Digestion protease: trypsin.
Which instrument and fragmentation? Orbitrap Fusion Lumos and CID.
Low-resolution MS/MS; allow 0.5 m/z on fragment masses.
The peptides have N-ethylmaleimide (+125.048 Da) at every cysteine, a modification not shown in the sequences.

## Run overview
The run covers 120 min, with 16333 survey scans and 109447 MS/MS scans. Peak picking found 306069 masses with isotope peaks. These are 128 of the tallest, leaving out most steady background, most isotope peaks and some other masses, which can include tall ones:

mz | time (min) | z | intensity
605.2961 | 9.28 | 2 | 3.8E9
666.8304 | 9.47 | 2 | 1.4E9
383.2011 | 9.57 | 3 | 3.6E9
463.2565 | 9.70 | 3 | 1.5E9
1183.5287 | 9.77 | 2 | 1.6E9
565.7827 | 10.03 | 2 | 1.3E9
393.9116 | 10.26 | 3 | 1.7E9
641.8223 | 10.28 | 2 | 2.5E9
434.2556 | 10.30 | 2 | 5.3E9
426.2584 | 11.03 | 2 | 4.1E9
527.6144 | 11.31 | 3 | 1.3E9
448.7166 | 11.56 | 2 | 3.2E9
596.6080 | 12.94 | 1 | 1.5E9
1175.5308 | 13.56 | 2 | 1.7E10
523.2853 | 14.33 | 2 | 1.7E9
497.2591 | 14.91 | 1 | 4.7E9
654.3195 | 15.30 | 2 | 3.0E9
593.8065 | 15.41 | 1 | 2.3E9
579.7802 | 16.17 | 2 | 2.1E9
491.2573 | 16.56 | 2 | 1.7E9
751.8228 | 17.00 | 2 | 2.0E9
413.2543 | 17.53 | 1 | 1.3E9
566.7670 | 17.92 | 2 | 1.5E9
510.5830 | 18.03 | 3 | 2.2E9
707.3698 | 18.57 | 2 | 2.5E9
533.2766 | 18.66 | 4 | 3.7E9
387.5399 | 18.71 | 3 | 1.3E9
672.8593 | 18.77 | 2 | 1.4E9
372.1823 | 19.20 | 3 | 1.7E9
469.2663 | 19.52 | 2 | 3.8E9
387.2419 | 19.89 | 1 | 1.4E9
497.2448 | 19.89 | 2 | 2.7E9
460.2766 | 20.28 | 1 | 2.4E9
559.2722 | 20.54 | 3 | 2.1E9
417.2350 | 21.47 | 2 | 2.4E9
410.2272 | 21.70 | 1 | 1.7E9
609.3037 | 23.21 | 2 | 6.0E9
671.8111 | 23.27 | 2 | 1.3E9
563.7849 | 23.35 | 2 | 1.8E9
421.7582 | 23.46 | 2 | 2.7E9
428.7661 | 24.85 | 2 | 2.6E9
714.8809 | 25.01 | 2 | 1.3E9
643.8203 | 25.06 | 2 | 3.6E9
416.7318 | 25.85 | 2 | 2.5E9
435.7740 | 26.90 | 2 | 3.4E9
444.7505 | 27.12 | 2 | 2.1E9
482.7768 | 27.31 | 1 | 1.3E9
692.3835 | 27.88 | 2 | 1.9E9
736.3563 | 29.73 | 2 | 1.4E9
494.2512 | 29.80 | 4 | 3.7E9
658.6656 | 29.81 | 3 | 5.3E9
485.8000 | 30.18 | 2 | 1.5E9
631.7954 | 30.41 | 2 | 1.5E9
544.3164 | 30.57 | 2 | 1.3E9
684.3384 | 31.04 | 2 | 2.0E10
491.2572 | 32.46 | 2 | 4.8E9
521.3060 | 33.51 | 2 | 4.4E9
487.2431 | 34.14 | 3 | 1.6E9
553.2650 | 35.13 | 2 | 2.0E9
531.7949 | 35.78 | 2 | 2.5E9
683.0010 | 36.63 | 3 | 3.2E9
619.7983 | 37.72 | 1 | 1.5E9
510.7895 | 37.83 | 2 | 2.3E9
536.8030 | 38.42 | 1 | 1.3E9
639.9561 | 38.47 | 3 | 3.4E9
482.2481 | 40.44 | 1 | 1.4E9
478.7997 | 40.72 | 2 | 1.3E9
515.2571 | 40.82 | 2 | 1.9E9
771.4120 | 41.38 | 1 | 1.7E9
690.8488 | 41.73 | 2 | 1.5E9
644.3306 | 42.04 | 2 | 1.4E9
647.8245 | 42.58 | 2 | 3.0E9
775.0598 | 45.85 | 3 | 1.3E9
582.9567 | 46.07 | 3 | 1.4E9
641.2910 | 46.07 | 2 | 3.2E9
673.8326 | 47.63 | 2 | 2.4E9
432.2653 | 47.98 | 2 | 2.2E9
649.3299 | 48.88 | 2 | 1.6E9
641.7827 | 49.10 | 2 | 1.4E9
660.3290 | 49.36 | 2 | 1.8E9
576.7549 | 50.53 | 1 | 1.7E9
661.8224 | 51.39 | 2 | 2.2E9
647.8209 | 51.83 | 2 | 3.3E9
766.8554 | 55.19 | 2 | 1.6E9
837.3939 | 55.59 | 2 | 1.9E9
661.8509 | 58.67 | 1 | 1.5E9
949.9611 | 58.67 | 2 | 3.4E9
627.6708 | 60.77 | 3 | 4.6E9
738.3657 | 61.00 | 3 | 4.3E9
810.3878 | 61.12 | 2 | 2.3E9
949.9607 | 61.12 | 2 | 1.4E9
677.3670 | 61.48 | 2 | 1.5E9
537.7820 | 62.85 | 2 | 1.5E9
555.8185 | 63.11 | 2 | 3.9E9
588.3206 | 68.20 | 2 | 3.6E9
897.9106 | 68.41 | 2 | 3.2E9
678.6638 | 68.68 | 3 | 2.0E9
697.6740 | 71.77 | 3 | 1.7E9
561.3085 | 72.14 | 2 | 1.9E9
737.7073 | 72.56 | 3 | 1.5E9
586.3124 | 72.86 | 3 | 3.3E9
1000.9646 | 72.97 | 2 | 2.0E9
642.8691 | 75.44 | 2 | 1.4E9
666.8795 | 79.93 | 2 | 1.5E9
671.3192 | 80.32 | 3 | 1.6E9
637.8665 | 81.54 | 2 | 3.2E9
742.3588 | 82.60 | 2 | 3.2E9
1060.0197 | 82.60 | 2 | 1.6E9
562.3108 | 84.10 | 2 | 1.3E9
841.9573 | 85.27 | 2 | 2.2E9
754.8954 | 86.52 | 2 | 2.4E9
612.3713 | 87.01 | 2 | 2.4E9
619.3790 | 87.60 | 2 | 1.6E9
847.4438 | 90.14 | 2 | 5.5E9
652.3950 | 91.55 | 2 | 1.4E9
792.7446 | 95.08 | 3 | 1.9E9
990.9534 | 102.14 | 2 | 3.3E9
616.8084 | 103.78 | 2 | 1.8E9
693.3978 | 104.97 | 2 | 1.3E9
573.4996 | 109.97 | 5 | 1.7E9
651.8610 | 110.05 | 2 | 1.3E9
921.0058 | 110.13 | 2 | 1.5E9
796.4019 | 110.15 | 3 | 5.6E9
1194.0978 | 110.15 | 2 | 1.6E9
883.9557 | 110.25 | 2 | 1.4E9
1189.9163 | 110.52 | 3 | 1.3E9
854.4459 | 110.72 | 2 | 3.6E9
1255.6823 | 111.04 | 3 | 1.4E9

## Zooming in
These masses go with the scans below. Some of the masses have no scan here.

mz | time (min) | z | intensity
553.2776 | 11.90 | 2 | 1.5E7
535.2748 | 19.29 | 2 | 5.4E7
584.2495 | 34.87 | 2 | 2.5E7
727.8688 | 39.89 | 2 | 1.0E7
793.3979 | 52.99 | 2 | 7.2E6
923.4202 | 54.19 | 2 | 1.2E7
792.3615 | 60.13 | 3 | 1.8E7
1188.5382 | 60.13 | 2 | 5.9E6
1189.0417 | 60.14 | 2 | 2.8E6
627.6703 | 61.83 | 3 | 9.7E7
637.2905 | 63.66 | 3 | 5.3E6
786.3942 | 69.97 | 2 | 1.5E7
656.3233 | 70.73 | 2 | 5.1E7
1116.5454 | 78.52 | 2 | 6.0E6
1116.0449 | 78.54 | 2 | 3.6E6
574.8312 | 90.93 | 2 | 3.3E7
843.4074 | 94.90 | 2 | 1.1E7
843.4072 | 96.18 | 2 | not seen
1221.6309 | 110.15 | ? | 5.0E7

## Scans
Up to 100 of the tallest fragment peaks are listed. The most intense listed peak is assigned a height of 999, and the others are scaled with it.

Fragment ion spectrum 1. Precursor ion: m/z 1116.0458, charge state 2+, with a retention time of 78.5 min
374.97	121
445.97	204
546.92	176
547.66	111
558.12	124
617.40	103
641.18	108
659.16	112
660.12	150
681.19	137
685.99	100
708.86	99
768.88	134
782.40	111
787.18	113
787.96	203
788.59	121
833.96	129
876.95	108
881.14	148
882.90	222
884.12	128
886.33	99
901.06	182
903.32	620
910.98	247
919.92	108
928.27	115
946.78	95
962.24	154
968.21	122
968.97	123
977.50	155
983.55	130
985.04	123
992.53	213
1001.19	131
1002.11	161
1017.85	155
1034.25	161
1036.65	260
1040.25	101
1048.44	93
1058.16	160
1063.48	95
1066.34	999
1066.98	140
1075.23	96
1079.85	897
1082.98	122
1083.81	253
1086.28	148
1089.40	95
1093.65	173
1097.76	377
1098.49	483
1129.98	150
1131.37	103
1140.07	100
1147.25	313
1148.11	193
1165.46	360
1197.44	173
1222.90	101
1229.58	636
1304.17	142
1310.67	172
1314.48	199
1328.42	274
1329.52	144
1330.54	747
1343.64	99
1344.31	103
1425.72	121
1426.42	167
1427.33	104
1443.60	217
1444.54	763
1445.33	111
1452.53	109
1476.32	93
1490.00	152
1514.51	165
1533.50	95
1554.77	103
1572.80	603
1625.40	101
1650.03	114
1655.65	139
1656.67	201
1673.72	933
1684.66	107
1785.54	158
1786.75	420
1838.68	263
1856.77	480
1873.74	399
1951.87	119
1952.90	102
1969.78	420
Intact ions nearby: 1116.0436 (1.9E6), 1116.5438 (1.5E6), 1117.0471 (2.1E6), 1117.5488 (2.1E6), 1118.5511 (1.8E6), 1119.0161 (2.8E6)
Assigned peaks: 374.97 is y3 | 660.12 is y6 | 903.32 is y8 | 1066.34 is y9 | 1229.58 is y10 | 1330.54 is y11 | 1444.54 is y12 | 1572.80 is y13 | 1673.72 is y14 | 1786.75 is y15 | 1873.74 is y16 | 558.12 is b6 | 659.16 is b7 | 787.18 is b8 | 1165.46 is b11 | 1328.42 is b12 | 1443.60 is b13 | 1684.66 is b15 | 1856.77 is b17 | 1969.78 is b18 | 886.33 is y8-NH3 | 1048.44 is y9-H2O | 1655.65 is y14-H2O | 641.18 is b7-H2O | 1838.68 is b17-H2O | 1951.87 is b18-H2O | 1656.67 is y14-NH3 or a15 | 1329.52 is b12 M+1 | 1952.90 is b18-H2O M+1
Top hit: SAAQSLTQNTYYDQLTAIDK
Probability correct: 0.99

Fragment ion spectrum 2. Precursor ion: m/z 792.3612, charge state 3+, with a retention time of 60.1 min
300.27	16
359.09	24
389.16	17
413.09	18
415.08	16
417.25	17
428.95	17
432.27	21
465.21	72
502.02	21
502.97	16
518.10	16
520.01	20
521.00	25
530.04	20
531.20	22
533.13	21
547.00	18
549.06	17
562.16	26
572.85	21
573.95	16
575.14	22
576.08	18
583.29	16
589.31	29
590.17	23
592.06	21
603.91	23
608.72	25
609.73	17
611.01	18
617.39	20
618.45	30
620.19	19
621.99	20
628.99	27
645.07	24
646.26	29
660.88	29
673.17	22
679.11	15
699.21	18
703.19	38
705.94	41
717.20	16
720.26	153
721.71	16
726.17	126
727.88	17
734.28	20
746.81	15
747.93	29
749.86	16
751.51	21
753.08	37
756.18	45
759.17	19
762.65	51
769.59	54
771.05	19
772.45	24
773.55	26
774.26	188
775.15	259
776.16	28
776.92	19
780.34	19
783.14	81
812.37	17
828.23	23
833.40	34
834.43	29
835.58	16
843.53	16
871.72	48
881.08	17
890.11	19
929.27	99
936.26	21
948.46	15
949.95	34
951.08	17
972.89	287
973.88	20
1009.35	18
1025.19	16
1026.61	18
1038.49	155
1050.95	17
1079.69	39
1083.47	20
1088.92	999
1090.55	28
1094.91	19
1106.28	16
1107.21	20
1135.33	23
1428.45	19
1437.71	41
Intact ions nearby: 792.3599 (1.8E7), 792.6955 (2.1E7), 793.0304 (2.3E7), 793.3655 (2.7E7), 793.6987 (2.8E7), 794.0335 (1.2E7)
Assigned peaks: 432.27 is y3 | 465.21 is y8^2 | 660.88 is y11^2 | 1038.49 is y18^2 | 1088.92 is y19^2 | 720.26 is b7 | 772.45 is b14^2 | 929.27 is y16^2 or y8 | 972.89 is y17^2 or b18^2
Top hit: VVTMSDSDGYIYDPDGIDREK
Probability correct: 0.99

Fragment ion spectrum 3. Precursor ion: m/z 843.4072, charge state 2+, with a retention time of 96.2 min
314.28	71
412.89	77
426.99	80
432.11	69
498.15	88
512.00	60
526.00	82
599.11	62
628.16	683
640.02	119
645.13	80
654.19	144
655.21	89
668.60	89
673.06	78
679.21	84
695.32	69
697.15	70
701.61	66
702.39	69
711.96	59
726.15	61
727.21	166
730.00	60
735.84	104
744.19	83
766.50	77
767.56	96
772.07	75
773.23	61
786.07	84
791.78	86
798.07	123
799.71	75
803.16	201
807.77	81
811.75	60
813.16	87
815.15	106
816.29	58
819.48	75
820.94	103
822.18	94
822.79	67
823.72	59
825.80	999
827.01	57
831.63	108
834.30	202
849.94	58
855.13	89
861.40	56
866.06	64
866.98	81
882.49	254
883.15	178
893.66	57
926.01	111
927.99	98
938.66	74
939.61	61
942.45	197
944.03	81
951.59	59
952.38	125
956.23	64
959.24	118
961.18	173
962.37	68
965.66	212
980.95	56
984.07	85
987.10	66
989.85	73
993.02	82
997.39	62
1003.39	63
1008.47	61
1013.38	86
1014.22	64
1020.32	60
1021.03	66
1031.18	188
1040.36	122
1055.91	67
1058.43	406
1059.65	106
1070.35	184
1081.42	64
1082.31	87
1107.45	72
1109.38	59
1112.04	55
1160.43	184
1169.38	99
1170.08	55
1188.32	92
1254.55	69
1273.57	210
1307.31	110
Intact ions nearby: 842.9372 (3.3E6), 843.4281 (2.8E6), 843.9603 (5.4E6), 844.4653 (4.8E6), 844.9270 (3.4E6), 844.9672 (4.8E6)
Assigned peaks: 645.13 is y5 | 803.16 is y7 | 1031.18 is y8 | 1160.43 is y9 | 1273.57 is y10 | 526.00 is b5 | 883.15 is b7 | 1188.32 is b10 | 956.23 is a8 | 498.15 is y4 or a5 | 628.16 is y10-H2O^2 or y5-NH3 | 834.30 is precursor-H2O^2
Top hit: VDVVLECTGFYTSK
Probability correct: 0.99

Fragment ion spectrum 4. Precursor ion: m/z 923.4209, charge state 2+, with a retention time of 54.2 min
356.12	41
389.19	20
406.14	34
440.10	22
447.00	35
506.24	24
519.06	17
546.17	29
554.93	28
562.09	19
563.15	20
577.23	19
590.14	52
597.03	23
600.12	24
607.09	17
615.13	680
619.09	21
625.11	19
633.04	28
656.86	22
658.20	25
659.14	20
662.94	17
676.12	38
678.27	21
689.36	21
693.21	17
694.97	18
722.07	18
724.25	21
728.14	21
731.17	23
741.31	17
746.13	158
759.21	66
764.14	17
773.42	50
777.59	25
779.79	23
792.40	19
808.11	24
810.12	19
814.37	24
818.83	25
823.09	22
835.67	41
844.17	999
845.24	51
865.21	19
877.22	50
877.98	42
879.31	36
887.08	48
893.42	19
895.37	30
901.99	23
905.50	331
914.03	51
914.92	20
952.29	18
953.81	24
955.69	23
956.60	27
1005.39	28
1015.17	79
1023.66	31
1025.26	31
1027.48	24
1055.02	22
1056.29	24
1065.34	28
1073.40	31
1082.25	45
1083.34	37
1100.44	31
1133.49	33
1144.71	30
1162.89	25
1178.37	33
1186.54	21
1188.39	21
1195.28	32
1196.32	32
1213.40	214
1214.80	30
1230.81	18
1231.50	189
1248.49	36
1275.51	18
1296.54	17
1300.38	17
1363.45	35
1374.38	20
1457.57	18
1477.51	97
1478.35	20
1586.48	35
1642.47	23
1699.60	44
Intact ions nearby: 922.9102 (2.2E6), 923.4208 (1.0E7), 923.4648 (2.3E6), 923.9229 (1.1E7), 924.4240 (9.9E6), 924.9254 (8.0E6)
Assigned peaks: 389.19 is y3 | 615.13 is y5 | 746.13 is y6 | 877.22 is y7 | 1005.39 is y8 | 1133.49 is y9 | 1248.49 is y10 | 1363.45 is y11 | 1477.51 is y12 | 844.17 is y14^2 | 1100.44 is b10 | 1586.48 is b14 | 1699.60 is b15 | 728.14 is y6-H2O | 1082.25 is b10-H2O | 1213.40 is b11-H2O | 1231.50 is b11 or y10-NH3 | 1478.35 is y12 M+1
Top hit: GTPINDDQQMMPEEIK
Probability correct: 0.99

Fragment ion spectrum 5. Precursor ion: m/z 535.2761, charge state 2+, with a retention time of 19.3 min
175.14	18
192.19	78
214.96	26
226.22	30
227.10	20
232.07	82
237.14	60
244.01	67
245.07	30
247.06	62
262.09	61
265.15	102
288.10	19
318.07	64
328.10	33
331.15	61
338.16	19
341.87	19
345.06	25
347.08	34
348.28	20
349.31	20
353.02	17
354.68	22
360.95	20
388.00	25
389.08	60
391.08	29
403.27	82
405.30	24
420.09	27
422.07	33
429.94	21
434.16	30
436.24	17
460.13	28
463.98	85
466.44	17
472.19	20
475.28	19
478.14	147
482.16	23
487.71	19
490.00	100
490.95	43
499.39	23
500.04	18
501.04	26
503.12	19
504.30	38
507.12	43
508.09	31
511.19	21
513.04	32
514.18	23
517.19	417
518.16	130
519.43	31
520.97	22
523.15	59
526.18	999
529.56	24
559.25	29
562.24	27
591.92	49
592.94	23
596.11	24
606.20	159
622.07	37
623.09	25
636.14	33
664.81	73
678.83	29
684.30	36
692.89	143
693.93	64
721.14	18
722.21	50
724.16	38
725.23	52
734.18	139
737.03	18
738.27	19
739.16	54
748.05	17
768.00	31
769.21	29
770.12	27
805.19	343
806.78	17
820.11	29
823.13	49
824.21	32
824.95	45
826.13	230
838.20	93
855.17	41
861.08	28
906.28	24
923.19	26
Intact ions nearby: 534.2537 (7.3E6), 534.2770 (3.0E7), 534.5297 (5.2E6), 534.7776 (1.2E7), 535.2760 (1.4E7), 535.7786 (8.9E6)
Assigned peaks: 232.07 is y2 | 331.15 is y3 | 478.14 is y4 | 606.20 is y5 | 734.18 is y6 | 805.19 is y7 | 403.27 is y7^2 | 906.28 is y8 | 265.15 is b2 | 463.98 is b4 | 739.16 is b6 | 838.20 is b7 | 247.06 is b2-H2O | 318.07 is b3-H2O | 722.21 is b6-NH3 | 526.18 is precursor-H2O^2
Top hit: YTAQQFVGR
Probability correct: 0.99

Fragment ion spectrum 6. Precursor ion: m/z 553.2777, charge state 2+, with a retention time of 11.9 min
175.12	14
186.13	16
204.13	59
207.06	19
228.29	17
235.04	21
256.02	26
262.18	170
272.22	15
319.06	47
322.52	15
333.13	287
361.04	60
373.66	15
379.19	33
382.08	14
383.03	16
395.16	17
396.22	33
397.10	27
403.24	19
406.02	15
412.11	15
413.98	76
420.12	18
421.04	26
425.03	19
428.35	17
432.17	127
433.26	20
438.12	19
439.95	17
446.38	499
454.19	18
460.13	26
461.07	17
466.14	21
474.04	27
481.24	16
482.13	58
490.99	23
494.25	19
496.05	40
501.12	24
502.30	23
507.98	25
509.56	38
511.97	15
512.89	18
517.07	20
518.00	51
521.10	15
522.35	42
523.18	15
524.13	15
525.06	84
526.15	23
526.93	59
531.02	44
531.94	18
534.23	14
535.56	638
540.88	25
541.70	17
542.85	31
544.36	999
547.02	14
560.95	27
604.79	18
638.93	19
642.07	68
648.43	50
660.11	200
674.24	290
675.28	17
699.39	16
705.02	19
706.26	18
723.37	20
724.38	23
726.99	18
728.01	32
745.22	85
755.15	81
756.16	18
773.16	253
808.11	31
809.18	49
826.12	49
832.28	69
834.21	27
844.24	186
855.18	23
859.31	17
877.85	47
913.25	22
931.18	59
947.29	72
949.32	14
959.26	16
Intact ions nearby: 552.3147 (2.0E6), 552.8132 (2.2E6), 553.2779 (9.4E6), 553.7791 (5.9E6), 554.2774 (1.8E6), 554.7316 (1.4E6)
Assigned peaks: 262.18 is y2 | 333.13 is y3 | 446.38 is y4 | 674.24 is y6 | 745.22 is y7 | 832.28 is y8 | 947.29 is y9 | 525.06 is y10^2 | 361.04 is b4 | 432.17 is b5 | 560.95 is b6 | 660.11 is b7 | 773.16 is b8 | 844.24 is b9 | 931.18 is b10 | 256.02 is b3-H2O | 413.98 is b5-H2O | 642.07 is b7-H2O | 755.15 is b8-H2O | 913.25 is b10-H2O | 544.36 is precursor-H2O^2 | 433.26 is b5 M+1 | 675.28 is y6 M+1 | 756.16 is b8-H2O M+1
Top hit: GTDSAEVIASR
Probability correct: 0.99

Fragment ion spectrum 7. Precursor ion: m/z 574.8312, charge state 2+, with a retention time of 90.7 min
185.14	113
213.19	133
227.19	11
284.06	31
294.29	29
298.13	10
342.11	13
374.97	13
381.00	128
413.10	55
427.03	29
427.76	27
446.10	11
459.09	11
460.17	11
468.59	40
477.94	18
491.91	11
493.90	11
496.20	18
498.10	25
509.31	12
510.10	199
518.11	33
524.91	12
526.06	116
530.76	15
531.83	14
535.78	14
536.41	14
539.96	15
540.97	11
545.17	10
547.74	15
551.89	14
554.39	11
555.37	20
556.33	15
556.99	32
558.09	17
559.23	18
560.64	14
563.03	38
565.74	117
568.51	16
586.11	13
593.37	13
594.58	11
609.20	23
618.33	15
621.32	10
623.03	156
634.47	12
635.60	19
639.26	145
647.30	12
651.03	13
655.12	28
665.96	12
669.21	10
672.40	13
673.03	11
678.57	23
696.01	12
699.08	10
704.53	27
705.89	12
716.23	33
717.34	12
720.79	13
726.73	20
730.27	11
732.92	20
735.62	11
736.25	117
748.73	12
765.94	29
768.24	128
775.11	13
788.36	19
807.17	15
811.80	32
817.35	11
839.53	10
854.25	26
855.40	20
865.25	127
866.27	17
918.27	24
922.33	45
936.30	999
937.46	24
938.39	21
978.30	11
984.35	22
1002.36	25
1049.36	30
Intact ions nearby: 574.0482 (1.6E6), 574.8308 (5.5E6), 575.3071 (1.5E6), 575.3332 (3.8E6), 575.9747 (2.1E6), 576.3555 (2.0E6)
Assigned peaks: 381.00 is y3 | 510.10 is y4 | 623.03 is y5 | 736.25 is y6 | 865.25 is y7 | 936.30 is y8 | 468.59 is y8^2 | 1049.36 is y9 | 284.06 is b3 | 413.10 is b4 | 526.06 is b5 | 639.26 is b6 | 768.24 is b7 | 1002.36 is b9 | 918.27 is y8-H2O | 984.35 is b9-H2O | 185.14 is a2 | 498.10 is a5 | 565.74 is precursor-H2O^2 | 866.27 is y7 M+1 | 937.46 is y8 M+1
Top hit: VIAELLESFK
Probability correct: 0.99

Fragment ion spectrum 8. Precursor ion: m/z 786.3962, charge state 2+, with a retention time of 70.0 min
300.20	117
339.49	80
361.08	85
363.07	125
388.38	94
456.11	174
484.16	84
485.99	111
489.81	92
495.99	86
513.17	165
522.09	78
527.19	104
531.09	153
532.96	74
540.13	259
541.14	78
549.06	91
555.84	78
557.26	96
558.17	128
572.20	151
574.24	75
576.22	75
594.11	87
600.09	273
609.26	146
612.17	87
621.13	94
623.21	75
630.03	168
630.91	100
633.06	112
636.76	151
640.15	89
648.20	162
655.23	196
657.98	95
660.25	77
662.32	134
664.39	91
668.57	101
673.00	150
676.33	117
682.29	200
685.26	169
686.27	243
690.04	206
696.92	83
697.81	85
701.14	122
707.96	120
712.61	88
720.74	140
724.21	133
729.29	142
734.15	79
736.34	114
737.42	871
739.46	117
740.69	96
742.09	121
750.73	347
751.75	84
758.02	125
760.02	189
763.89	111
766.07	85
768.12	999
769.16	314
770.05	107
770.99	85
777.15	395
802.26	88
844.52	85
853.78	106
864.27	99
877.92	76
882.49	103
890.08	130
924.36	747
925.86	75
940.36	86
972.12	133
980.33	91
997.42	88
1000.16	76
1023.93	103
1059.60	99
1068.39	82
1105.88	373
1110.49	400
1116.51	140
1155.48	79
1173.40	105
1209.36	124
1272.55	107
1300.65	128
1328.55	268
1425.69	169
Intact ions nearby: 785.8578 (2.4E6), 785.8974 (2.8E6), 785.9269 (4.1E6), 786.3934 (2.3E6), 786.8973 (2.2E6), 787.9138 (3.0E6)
Assigned peaks: 485.99 is y4 | 633.06 is y5 | 924.36 is y8 | 1110.49 is y10 | 555.84 is y10^2 | 1209.36 is y11 | 363.07 is b3 | 549.06 is b5 | 648.20 is b6 | 882.49 is b8 | 1328.55 is b12 | 1425.69 is b13 | 660.25 is y12-H2O^2 | 531.09 is b5-H2O | 864.27 is b8-H2O | 1068.39 is b10-H2O
Top hit: FSQVSVFSGFNQPK
Probability correct: 0.99

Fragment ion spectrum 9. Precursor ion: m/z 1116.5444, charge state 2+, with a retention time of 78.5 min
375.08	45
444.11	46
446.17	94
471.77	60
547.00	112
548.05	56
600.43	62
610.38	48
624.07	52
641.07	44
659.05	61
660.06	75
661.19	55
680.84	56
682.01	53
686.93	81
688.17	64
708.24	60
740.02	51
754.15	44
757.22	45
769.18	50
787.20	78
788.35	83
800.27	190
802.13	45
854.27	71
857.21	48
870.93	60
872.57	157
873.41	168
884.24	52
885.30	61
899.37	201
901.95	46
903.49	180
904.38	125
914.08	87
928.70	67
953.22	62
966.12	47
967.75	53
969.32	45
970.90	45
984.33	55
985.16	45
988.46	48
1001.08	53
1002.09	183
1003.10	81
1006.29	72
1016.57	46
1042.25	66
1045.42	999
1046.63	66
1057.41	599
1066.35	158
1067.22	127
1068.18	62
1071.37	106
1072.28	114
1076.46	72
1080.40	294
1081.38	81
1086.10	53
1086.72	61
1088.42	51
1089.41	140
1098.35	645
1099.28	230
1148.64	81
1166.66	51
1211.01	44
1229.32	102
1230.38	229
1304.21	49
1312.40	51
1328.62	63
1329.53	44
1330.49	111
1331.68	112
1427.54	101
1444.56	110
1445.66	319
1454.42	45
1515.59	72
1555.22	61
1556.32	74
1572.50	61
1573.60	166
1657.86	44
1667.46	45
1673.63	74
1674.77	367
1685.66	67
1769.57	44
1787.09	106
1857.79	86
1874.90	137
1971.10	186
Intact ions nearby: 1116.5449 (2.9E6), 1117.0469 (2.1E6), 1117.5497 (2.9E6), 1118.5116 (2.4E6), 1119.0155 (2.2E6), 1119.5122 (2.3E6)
Compared with scan 1, the neutral mass is about 1.00 Da heavier. Recurring here: that scan's y3, y8, y9, y10 and y11.
Assigned peaks: 375.08 is y3 | 446.17 is y4 | 547.00 is y5 | 788.35 is y7 | 903.49 is y8 | 1066.35 is y9 | 1229.32 is y10 | 1330.49 is y11 | 1445.66 is y12 | 1573.60 is y13 | 1674.77 is y14 | 1874.90 is y16 | 1002.09 is y17^2 | 1166.66 is b11 | 1444.56 is b13 | 1572.50 is b14 | 1685.66 is b15 | 1857.79 is b17 | 1971.10 is b18 | 1148.64 is b11-H2O | 1427.54 is b13-NH3 | 904.38 is y8 M+1 | 1067.22 is y9 M+1 | 1331.68 is y11 M+1
Top hit: SAAQSLTQN[+0.9840]TYYDQLTAIDK
Probability correct: 0.90

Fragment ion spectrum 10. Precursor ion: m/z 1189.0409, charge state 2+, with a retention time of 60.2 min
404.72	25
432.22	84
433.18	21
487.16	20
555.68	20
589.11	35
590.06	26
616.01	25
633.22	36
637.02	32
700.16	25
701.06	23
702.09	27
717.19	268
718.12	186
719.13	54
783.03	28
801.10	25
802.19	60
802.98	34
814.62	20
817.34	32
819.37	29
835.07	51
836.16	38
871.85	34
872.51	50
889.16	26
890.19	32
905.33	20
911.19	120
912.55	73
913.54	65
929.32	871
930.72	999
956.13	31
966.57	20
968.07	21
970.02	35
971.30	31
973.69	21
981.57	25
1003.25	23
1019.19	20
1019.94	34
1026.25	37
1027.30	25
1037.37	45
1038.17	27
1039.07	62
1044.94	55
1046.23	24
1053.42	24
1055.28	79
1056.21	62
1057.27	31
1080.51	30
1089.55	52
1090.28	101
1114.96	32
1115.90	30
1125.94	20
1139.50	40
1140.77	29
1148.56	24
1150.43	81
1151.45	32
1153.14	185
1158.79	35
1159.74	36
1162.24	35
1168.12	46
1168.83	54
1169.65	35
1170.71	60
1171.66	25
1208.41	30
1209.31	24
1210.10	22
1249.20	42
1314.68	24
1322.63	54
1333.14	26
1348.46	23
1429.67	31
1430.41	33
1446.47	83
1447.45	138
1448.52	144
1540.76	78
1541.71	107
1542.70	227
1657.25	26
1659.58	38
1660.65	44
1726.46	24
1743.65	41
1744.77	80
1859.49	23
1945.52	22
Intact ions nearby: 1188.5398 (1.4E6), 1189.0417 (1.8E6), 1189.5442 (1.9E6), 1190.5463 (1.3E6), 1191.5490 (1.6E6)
Assigned peaks: 432.22 is y3 | 717.19 is y6 | 929.32 is y8 | 1540.76 is y13 | 633.22 is b6 | 1055.28 is b10 | 1446.47 is b13 | 911.19 is y8-H2O | 702.09 is b7-H2O | 817.34 is b8-H2O | 1037.37 is b10-H2O | 1150.43 is b11-H2O | 433.18 is y3 M+1 | 1038.17 is b10-H2O M+1 | 1056.21 is b10 M+1 | 1151.45 is b11-H2O M+1
Top hit: VVTMSDSDGYIYDPDGIDREK via the M+2 peak
Probability correct: 0.99

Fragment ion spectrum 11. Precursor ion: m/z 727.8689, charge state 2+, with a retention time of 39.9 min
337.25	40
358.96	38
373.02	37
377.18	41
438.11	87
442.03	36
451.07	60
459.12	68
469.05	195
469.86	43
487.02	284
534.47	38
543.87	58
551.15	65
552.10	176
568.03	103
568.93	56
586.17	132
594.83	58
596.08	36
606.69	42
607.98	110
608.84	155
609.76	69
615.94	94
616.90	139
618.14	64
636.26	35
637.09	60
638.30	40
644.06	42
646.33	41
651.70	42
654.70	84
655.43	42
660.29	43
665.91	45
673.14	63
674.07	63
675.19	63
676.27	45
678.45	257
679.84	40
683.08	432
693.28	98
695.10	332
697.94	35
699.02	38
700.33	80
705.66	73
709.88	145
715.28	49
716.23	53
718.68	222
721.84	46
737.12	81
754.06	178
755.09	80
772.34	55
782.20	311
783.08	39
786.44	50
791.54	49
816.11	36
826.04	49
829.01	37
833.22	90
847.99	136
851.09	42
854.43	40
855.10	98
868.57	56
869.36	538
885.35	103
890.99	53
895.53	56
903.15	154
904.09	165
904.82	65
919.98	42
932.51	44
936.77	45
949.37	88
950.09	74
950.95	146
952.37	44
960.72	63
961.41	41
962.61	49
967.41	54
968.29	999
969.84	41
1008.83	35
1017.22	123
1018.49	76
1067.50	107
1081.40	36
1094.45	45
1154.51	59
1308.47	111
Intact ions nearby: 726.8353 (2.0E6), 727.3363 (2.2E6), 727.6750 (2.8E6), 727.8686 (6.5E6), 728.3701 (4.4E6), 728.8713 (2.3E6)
Assigned peaks: 438.11 is y3 | 552.10 is y4 | 683.08 is y5 | 782.20 is y6 | 869.36 is y7 | 968.29 is y8 | 1067.50 is y9 | 1154.51 is y10 | 678.45 is y12^2 | 487.02 is b5 | 586.17 is b6 | 673.14 is b7 | 772.34 is b8 | 903.15 is b9 | 1017.22 is b10 | 1308.47 is b12 | 469.05 is b5-H2O | 568.03 is b6-H2O | 885.35 is b9-H2O | 459.12 is a5 | 718.68 is precursor-H2O^2 | 469.86 is b5-H2O M+1 | 783.08 is y6 M+1
Top hit: VSNSVVSVMNYQK
Probability correct: 0.99

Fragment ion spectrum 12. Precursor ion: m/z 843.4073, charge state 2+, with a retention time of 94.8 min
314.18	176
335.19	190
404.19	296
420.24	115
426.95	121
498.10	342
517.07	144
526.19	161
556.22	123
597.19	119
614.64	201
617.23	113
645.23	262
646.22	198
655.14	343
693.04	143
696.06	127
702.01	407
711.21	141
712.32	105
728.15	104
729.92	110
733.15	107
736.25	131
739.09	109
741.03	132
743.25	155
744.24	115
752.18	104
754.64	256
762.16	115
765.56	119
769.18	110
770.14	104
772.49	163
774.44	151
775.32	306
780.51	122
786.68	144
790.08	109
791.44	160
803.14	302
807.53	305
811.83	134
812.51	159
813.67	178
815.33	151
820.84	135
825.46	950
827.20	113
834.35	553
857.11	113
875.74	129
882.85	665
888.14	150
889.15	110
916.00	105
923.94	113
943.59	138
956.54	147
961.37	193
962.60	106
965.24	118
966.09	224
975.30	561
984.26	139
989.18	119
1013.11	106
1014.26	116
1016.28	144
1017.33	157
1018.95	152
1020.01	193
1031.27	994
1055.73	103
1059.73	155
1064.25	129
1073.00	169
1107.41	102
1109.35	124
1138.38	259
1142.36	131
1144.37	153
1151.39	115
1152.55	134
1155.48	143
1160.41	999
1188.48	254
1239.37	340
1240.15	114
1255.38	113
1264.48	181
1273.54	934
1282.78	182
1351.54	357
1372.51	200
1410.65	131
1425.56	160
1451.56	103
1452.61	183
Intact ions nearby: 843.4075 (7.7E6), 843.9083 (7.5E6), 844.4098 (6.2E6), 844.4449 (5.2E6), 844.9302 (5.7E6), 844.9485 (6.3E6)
Same precursor as scan 3. Recurring here: that scan's b5, b10, y5, y7, y8, y9 and y10.
Assigned peaks: 335.19 is y3 | 498.10 is y4 | 645.23 is y5 | 803.14 is y7 | 1031.27 is y8 | 1160.41 is y9 | 1273.54 is y10 | 1372.51 is y11 | 736.25 is y12^2 | 314.18 is b3 | 526.19 is b5 | 655.14 is b6 | 984.26 is b8 | 1188.48 is b10 | 1351.54 is b11 | 1452.61 is b12 | 1014.26 is y8-NH3 | 1142.36 is y9-H2O | 834.35 is precursor-H2O^2
Top hit: VDVVLECTGFYTSK
Probability correct: 0.99

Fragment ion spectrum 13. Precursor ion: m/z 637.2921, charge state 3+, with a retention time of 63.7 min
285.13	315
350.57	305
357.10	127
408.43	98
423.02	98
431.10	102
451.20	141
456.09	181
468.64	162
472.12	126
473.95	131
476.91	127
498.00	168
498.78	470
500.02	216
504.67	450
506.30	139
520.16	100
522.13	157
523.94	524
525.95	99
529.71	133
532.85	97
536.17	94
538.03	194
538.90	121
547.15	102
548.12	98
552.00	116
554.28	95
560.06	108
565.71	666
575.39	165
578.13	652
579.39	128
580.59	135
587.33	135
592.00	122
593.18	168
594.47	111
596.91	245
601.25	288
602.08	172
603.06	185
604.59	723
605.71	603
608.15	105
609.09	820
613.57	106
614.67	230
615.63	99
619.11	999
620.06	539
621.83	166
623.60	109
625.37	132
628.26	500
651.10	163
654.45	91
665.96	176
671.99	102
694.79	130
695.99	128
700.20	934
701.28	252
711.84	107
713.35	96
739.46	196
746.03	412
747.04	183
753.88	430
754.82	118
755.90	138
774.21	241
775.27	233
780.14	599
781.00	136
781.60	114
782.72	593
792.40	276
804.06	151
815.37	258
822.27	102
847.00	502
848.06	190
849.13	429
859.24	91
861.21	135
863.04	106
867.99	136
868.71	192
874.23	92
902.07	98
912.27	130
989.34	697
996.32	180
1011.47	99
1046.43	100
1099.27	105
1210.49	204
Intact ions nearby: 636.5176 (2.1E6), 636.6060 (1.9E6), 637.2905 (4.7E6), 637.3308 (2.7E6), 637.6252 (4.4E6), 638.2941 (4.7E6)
Assigned peaks: 603.06 is y5 | 700.20 is y6 | 350.57 is y6^2 | 815.37 is y7 | 565.71 is y9^2 | 423.02 is b4 | 538.03 is b5 | 651.10 is b6 | 780.14 is b7 | 504.67 is b8^2 | 1210.49 is b10 | 654.45 is b11^2 | 804.06 is b14^2 | 520.16 is b5-H2O | 701.28 is y6 M+1 | 781.00 is b7 M+1
Top hit: HAITDLECSDPADLER
Probability correct: 0.95

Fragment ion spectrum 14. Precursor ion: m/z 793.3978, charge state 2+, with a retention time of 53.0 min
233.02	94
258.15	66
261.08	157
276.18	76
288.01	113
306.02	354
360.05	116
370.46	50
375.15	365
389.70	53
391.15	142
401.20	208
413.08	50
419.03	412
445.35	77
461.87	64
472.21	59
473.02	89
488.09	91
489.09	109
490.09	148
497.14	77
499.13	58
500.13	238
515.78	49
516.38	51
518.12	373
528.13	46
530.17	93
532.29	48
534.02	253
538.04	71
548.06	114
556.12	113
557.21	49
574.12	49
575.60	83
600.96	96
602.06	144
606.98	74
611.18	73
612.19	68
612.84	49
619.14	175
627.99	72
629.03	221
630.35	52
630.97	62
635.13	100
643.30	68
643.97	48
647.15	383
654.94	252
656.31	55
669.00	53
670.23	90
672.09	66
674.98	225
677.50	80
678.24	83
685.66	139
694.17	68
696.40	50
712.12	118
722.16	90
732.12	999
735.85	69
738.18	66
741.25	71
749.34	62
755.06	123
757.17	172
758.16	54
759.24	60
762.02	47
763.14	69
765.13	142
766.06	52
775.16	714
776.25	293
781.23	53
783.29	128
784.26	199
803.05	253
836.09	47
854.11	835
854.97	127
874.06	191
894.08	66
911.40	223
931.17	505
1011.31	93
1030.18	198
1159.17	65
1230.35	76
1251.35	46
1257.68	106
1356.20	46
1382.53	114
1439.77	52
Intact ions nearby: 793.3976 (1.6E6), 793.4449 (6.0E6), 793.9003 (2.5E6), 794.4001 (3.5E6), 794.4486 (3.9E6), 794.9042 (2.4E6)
Assigned peaks: 674.98 is y6 | 732.12 is y7 | 803.05 is y8 | 874.06 is y9 | 931.17 is y10 | 1030.18 is y11 | 1159.17 is y12 | 1230.35 is y13 | 672.09 is y14^2 | 556.12 is b5 | 654.94 is b6 | 712.12 is b7 | 783.29 is b8 | 854.11 is b9 | 911.40 is b10 | 1251.35 is b13 | 1382.53 is b14 | 538.04 is b5-H2O | 694.17 is b7-H2O | 765.13 is b8-H2O | 836.09 is b9-H2O | 528.13 is a5 | 784.26 is precursor-H2O^2 | 557.21 is b5 M+1 | 766.06 is b8-H2O M+1 | 854.97 is b9 M+1
Top hit: EIIAEVGAAGPQDMGK
Probability correct: 0.99

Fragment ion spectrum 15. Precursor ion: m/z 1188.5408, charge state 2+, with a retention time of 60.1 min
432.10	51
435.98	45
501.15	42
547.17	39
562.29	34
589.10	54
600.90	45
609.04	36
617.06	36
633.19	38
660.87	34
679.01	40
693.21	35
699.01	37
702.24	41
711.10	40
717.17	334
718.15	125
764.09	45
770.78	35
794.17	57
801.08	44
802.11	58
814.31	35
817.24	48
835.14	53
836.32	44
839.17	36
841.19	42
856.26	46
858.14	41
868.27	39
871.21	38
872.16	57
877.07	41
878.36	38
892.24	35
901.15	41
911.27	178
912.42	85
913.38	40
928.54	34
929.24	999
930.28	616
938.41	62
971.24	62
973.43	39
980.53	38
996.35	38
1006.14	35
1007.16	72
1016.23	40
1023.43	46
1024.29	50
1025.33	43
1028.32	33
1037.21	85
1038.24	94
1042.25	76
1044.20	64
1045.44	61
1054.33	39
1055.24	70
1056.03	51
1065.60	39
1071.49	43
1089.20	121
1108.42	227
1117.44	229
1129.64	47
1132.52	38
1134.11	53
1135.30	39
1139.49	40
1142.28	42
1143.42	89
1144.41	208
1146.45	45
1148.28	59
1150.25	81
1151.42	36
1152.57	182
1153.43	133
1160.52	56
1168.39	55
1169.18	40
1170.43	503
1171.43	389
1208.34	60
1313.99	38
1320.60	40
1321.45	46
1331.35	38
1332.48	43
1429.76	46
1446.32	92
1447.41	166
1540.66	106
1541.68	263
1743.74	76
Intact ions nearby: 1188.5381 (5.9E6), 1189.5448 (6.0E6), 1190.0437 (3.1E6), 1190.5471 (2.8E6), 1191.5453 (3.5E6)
Assigned peaks: 432.10 is y3 | 547.17 is y4 | 717.17 is y6 | 929.24 is y8 | 1044.20 is y9 | 1320.60 is y11 | 1540.66 is y13 | 1038.24 is y18^2 | 1089.20 is y19^2 | 633.19 is b6 | 835.14 is b8 | 892.24 is b9 | 1055.24 is b10 | 1168.39 is b11 | 1331.35 is b12 | 1446.32 is b13 | 814.31 is y7-H2O | 911.27 is y8-H2O | 702.24 is b7-H2O | 817.24 is b8-H2O | 1037.21 is b10-H2O | 1150.25 is b11-H2O | 718.15 is y6 M+1 | 912.42 is y8-H2O M+1 | 930.28 is y8 M+1 | 1151.42 is b11-H2O M+1
Top hit: VVTMSDSDGYIYDPDGIDREK via the M+1 peak
Probability correct: 0.99

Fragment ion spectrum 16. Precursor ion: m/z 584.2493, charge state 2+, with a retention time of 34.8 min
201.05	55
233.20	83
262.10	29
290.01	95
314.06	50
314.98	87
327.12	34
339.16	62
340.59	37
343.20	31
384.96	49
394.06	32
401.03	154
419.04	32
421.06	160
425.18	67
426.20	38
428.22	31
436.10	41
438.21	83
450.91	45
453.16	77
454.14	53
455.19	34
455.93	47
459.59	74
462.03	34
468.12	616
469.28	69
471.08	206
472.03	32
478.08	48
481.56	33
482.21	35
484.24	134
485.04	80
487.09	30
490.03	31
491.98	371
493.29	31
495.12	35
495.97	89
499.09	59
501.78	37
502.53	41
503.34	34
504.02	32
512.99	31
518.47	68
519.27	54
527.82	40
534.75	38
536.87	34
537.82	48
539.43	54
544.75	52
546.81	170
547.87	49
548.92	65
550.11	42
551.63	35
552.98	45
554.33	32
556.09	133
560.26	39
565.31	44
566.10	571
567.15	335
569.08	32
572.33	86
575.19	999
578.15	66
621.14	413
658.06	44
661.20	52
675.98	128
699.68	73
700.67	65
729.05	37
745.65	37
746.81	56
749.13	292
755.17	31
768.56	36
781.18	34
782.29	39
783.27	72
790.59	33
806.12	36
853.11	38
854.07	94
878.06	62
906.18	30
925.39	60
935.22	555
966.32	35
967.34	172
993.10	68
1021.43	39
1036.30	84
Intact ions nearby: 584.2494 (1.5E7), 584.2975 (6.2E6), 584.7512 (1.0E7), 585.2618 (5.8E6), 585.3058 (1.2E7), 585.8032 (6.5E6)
Assigned peaks: 290.01 is y2 | 421.06 is y3 | 491.98 is y4 | 621.14 is y5 | 749.13 is y6 | 935.22 is y7 | 468.12 is y7^2 | 1036.30 is y8 | 419.04 is b3 | 675.98 is b5 | 401.03 is b3-H2O | 575.19 is precursor-H2O^2
Top hit: MTWQEAMDR
Probability correct: 0.99

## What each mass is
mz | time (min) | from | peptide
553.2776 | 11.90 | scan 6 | GTDSAEVIASR
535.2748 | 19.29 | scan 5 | YTAQQFVGR
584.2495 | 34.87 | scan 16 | MTWQEAMDR
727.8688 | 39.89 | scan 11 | VSNSVVSVMNYQK
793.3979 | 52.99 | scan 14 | EIIAEVGAAGPQDMGK
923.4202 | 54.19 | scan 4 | GTPINDDQQMMPEEIK
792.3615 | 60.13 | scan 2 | VVTMSDSDGYIYDPDGIDREK
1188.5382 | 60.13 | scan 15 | VVTMSDSDGYIYDPDGIDREK via the M+1 peak
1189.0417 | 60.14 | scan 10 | VVTMSDSDGYIYDPDGIDREK via the M+2 peak
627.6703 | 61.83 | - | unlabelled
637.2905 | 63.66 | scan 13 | HAITDLECSDPADLER
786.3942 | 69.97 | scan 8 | FSQVSVFSGFNQPK
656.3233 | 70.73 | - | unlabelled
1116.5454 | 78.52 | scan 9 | SAAQSLTQN[+0.9840]TYYDQLTAIDK
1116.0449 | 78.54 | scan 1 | SAAQSLTQNTYYDQLTAIDK
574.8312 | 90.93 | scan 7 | VIAELLESFK
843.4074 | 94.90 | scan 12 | VDVVLECTGFYTSK
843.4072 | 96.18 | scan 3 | VDVVLECTGFYTSK
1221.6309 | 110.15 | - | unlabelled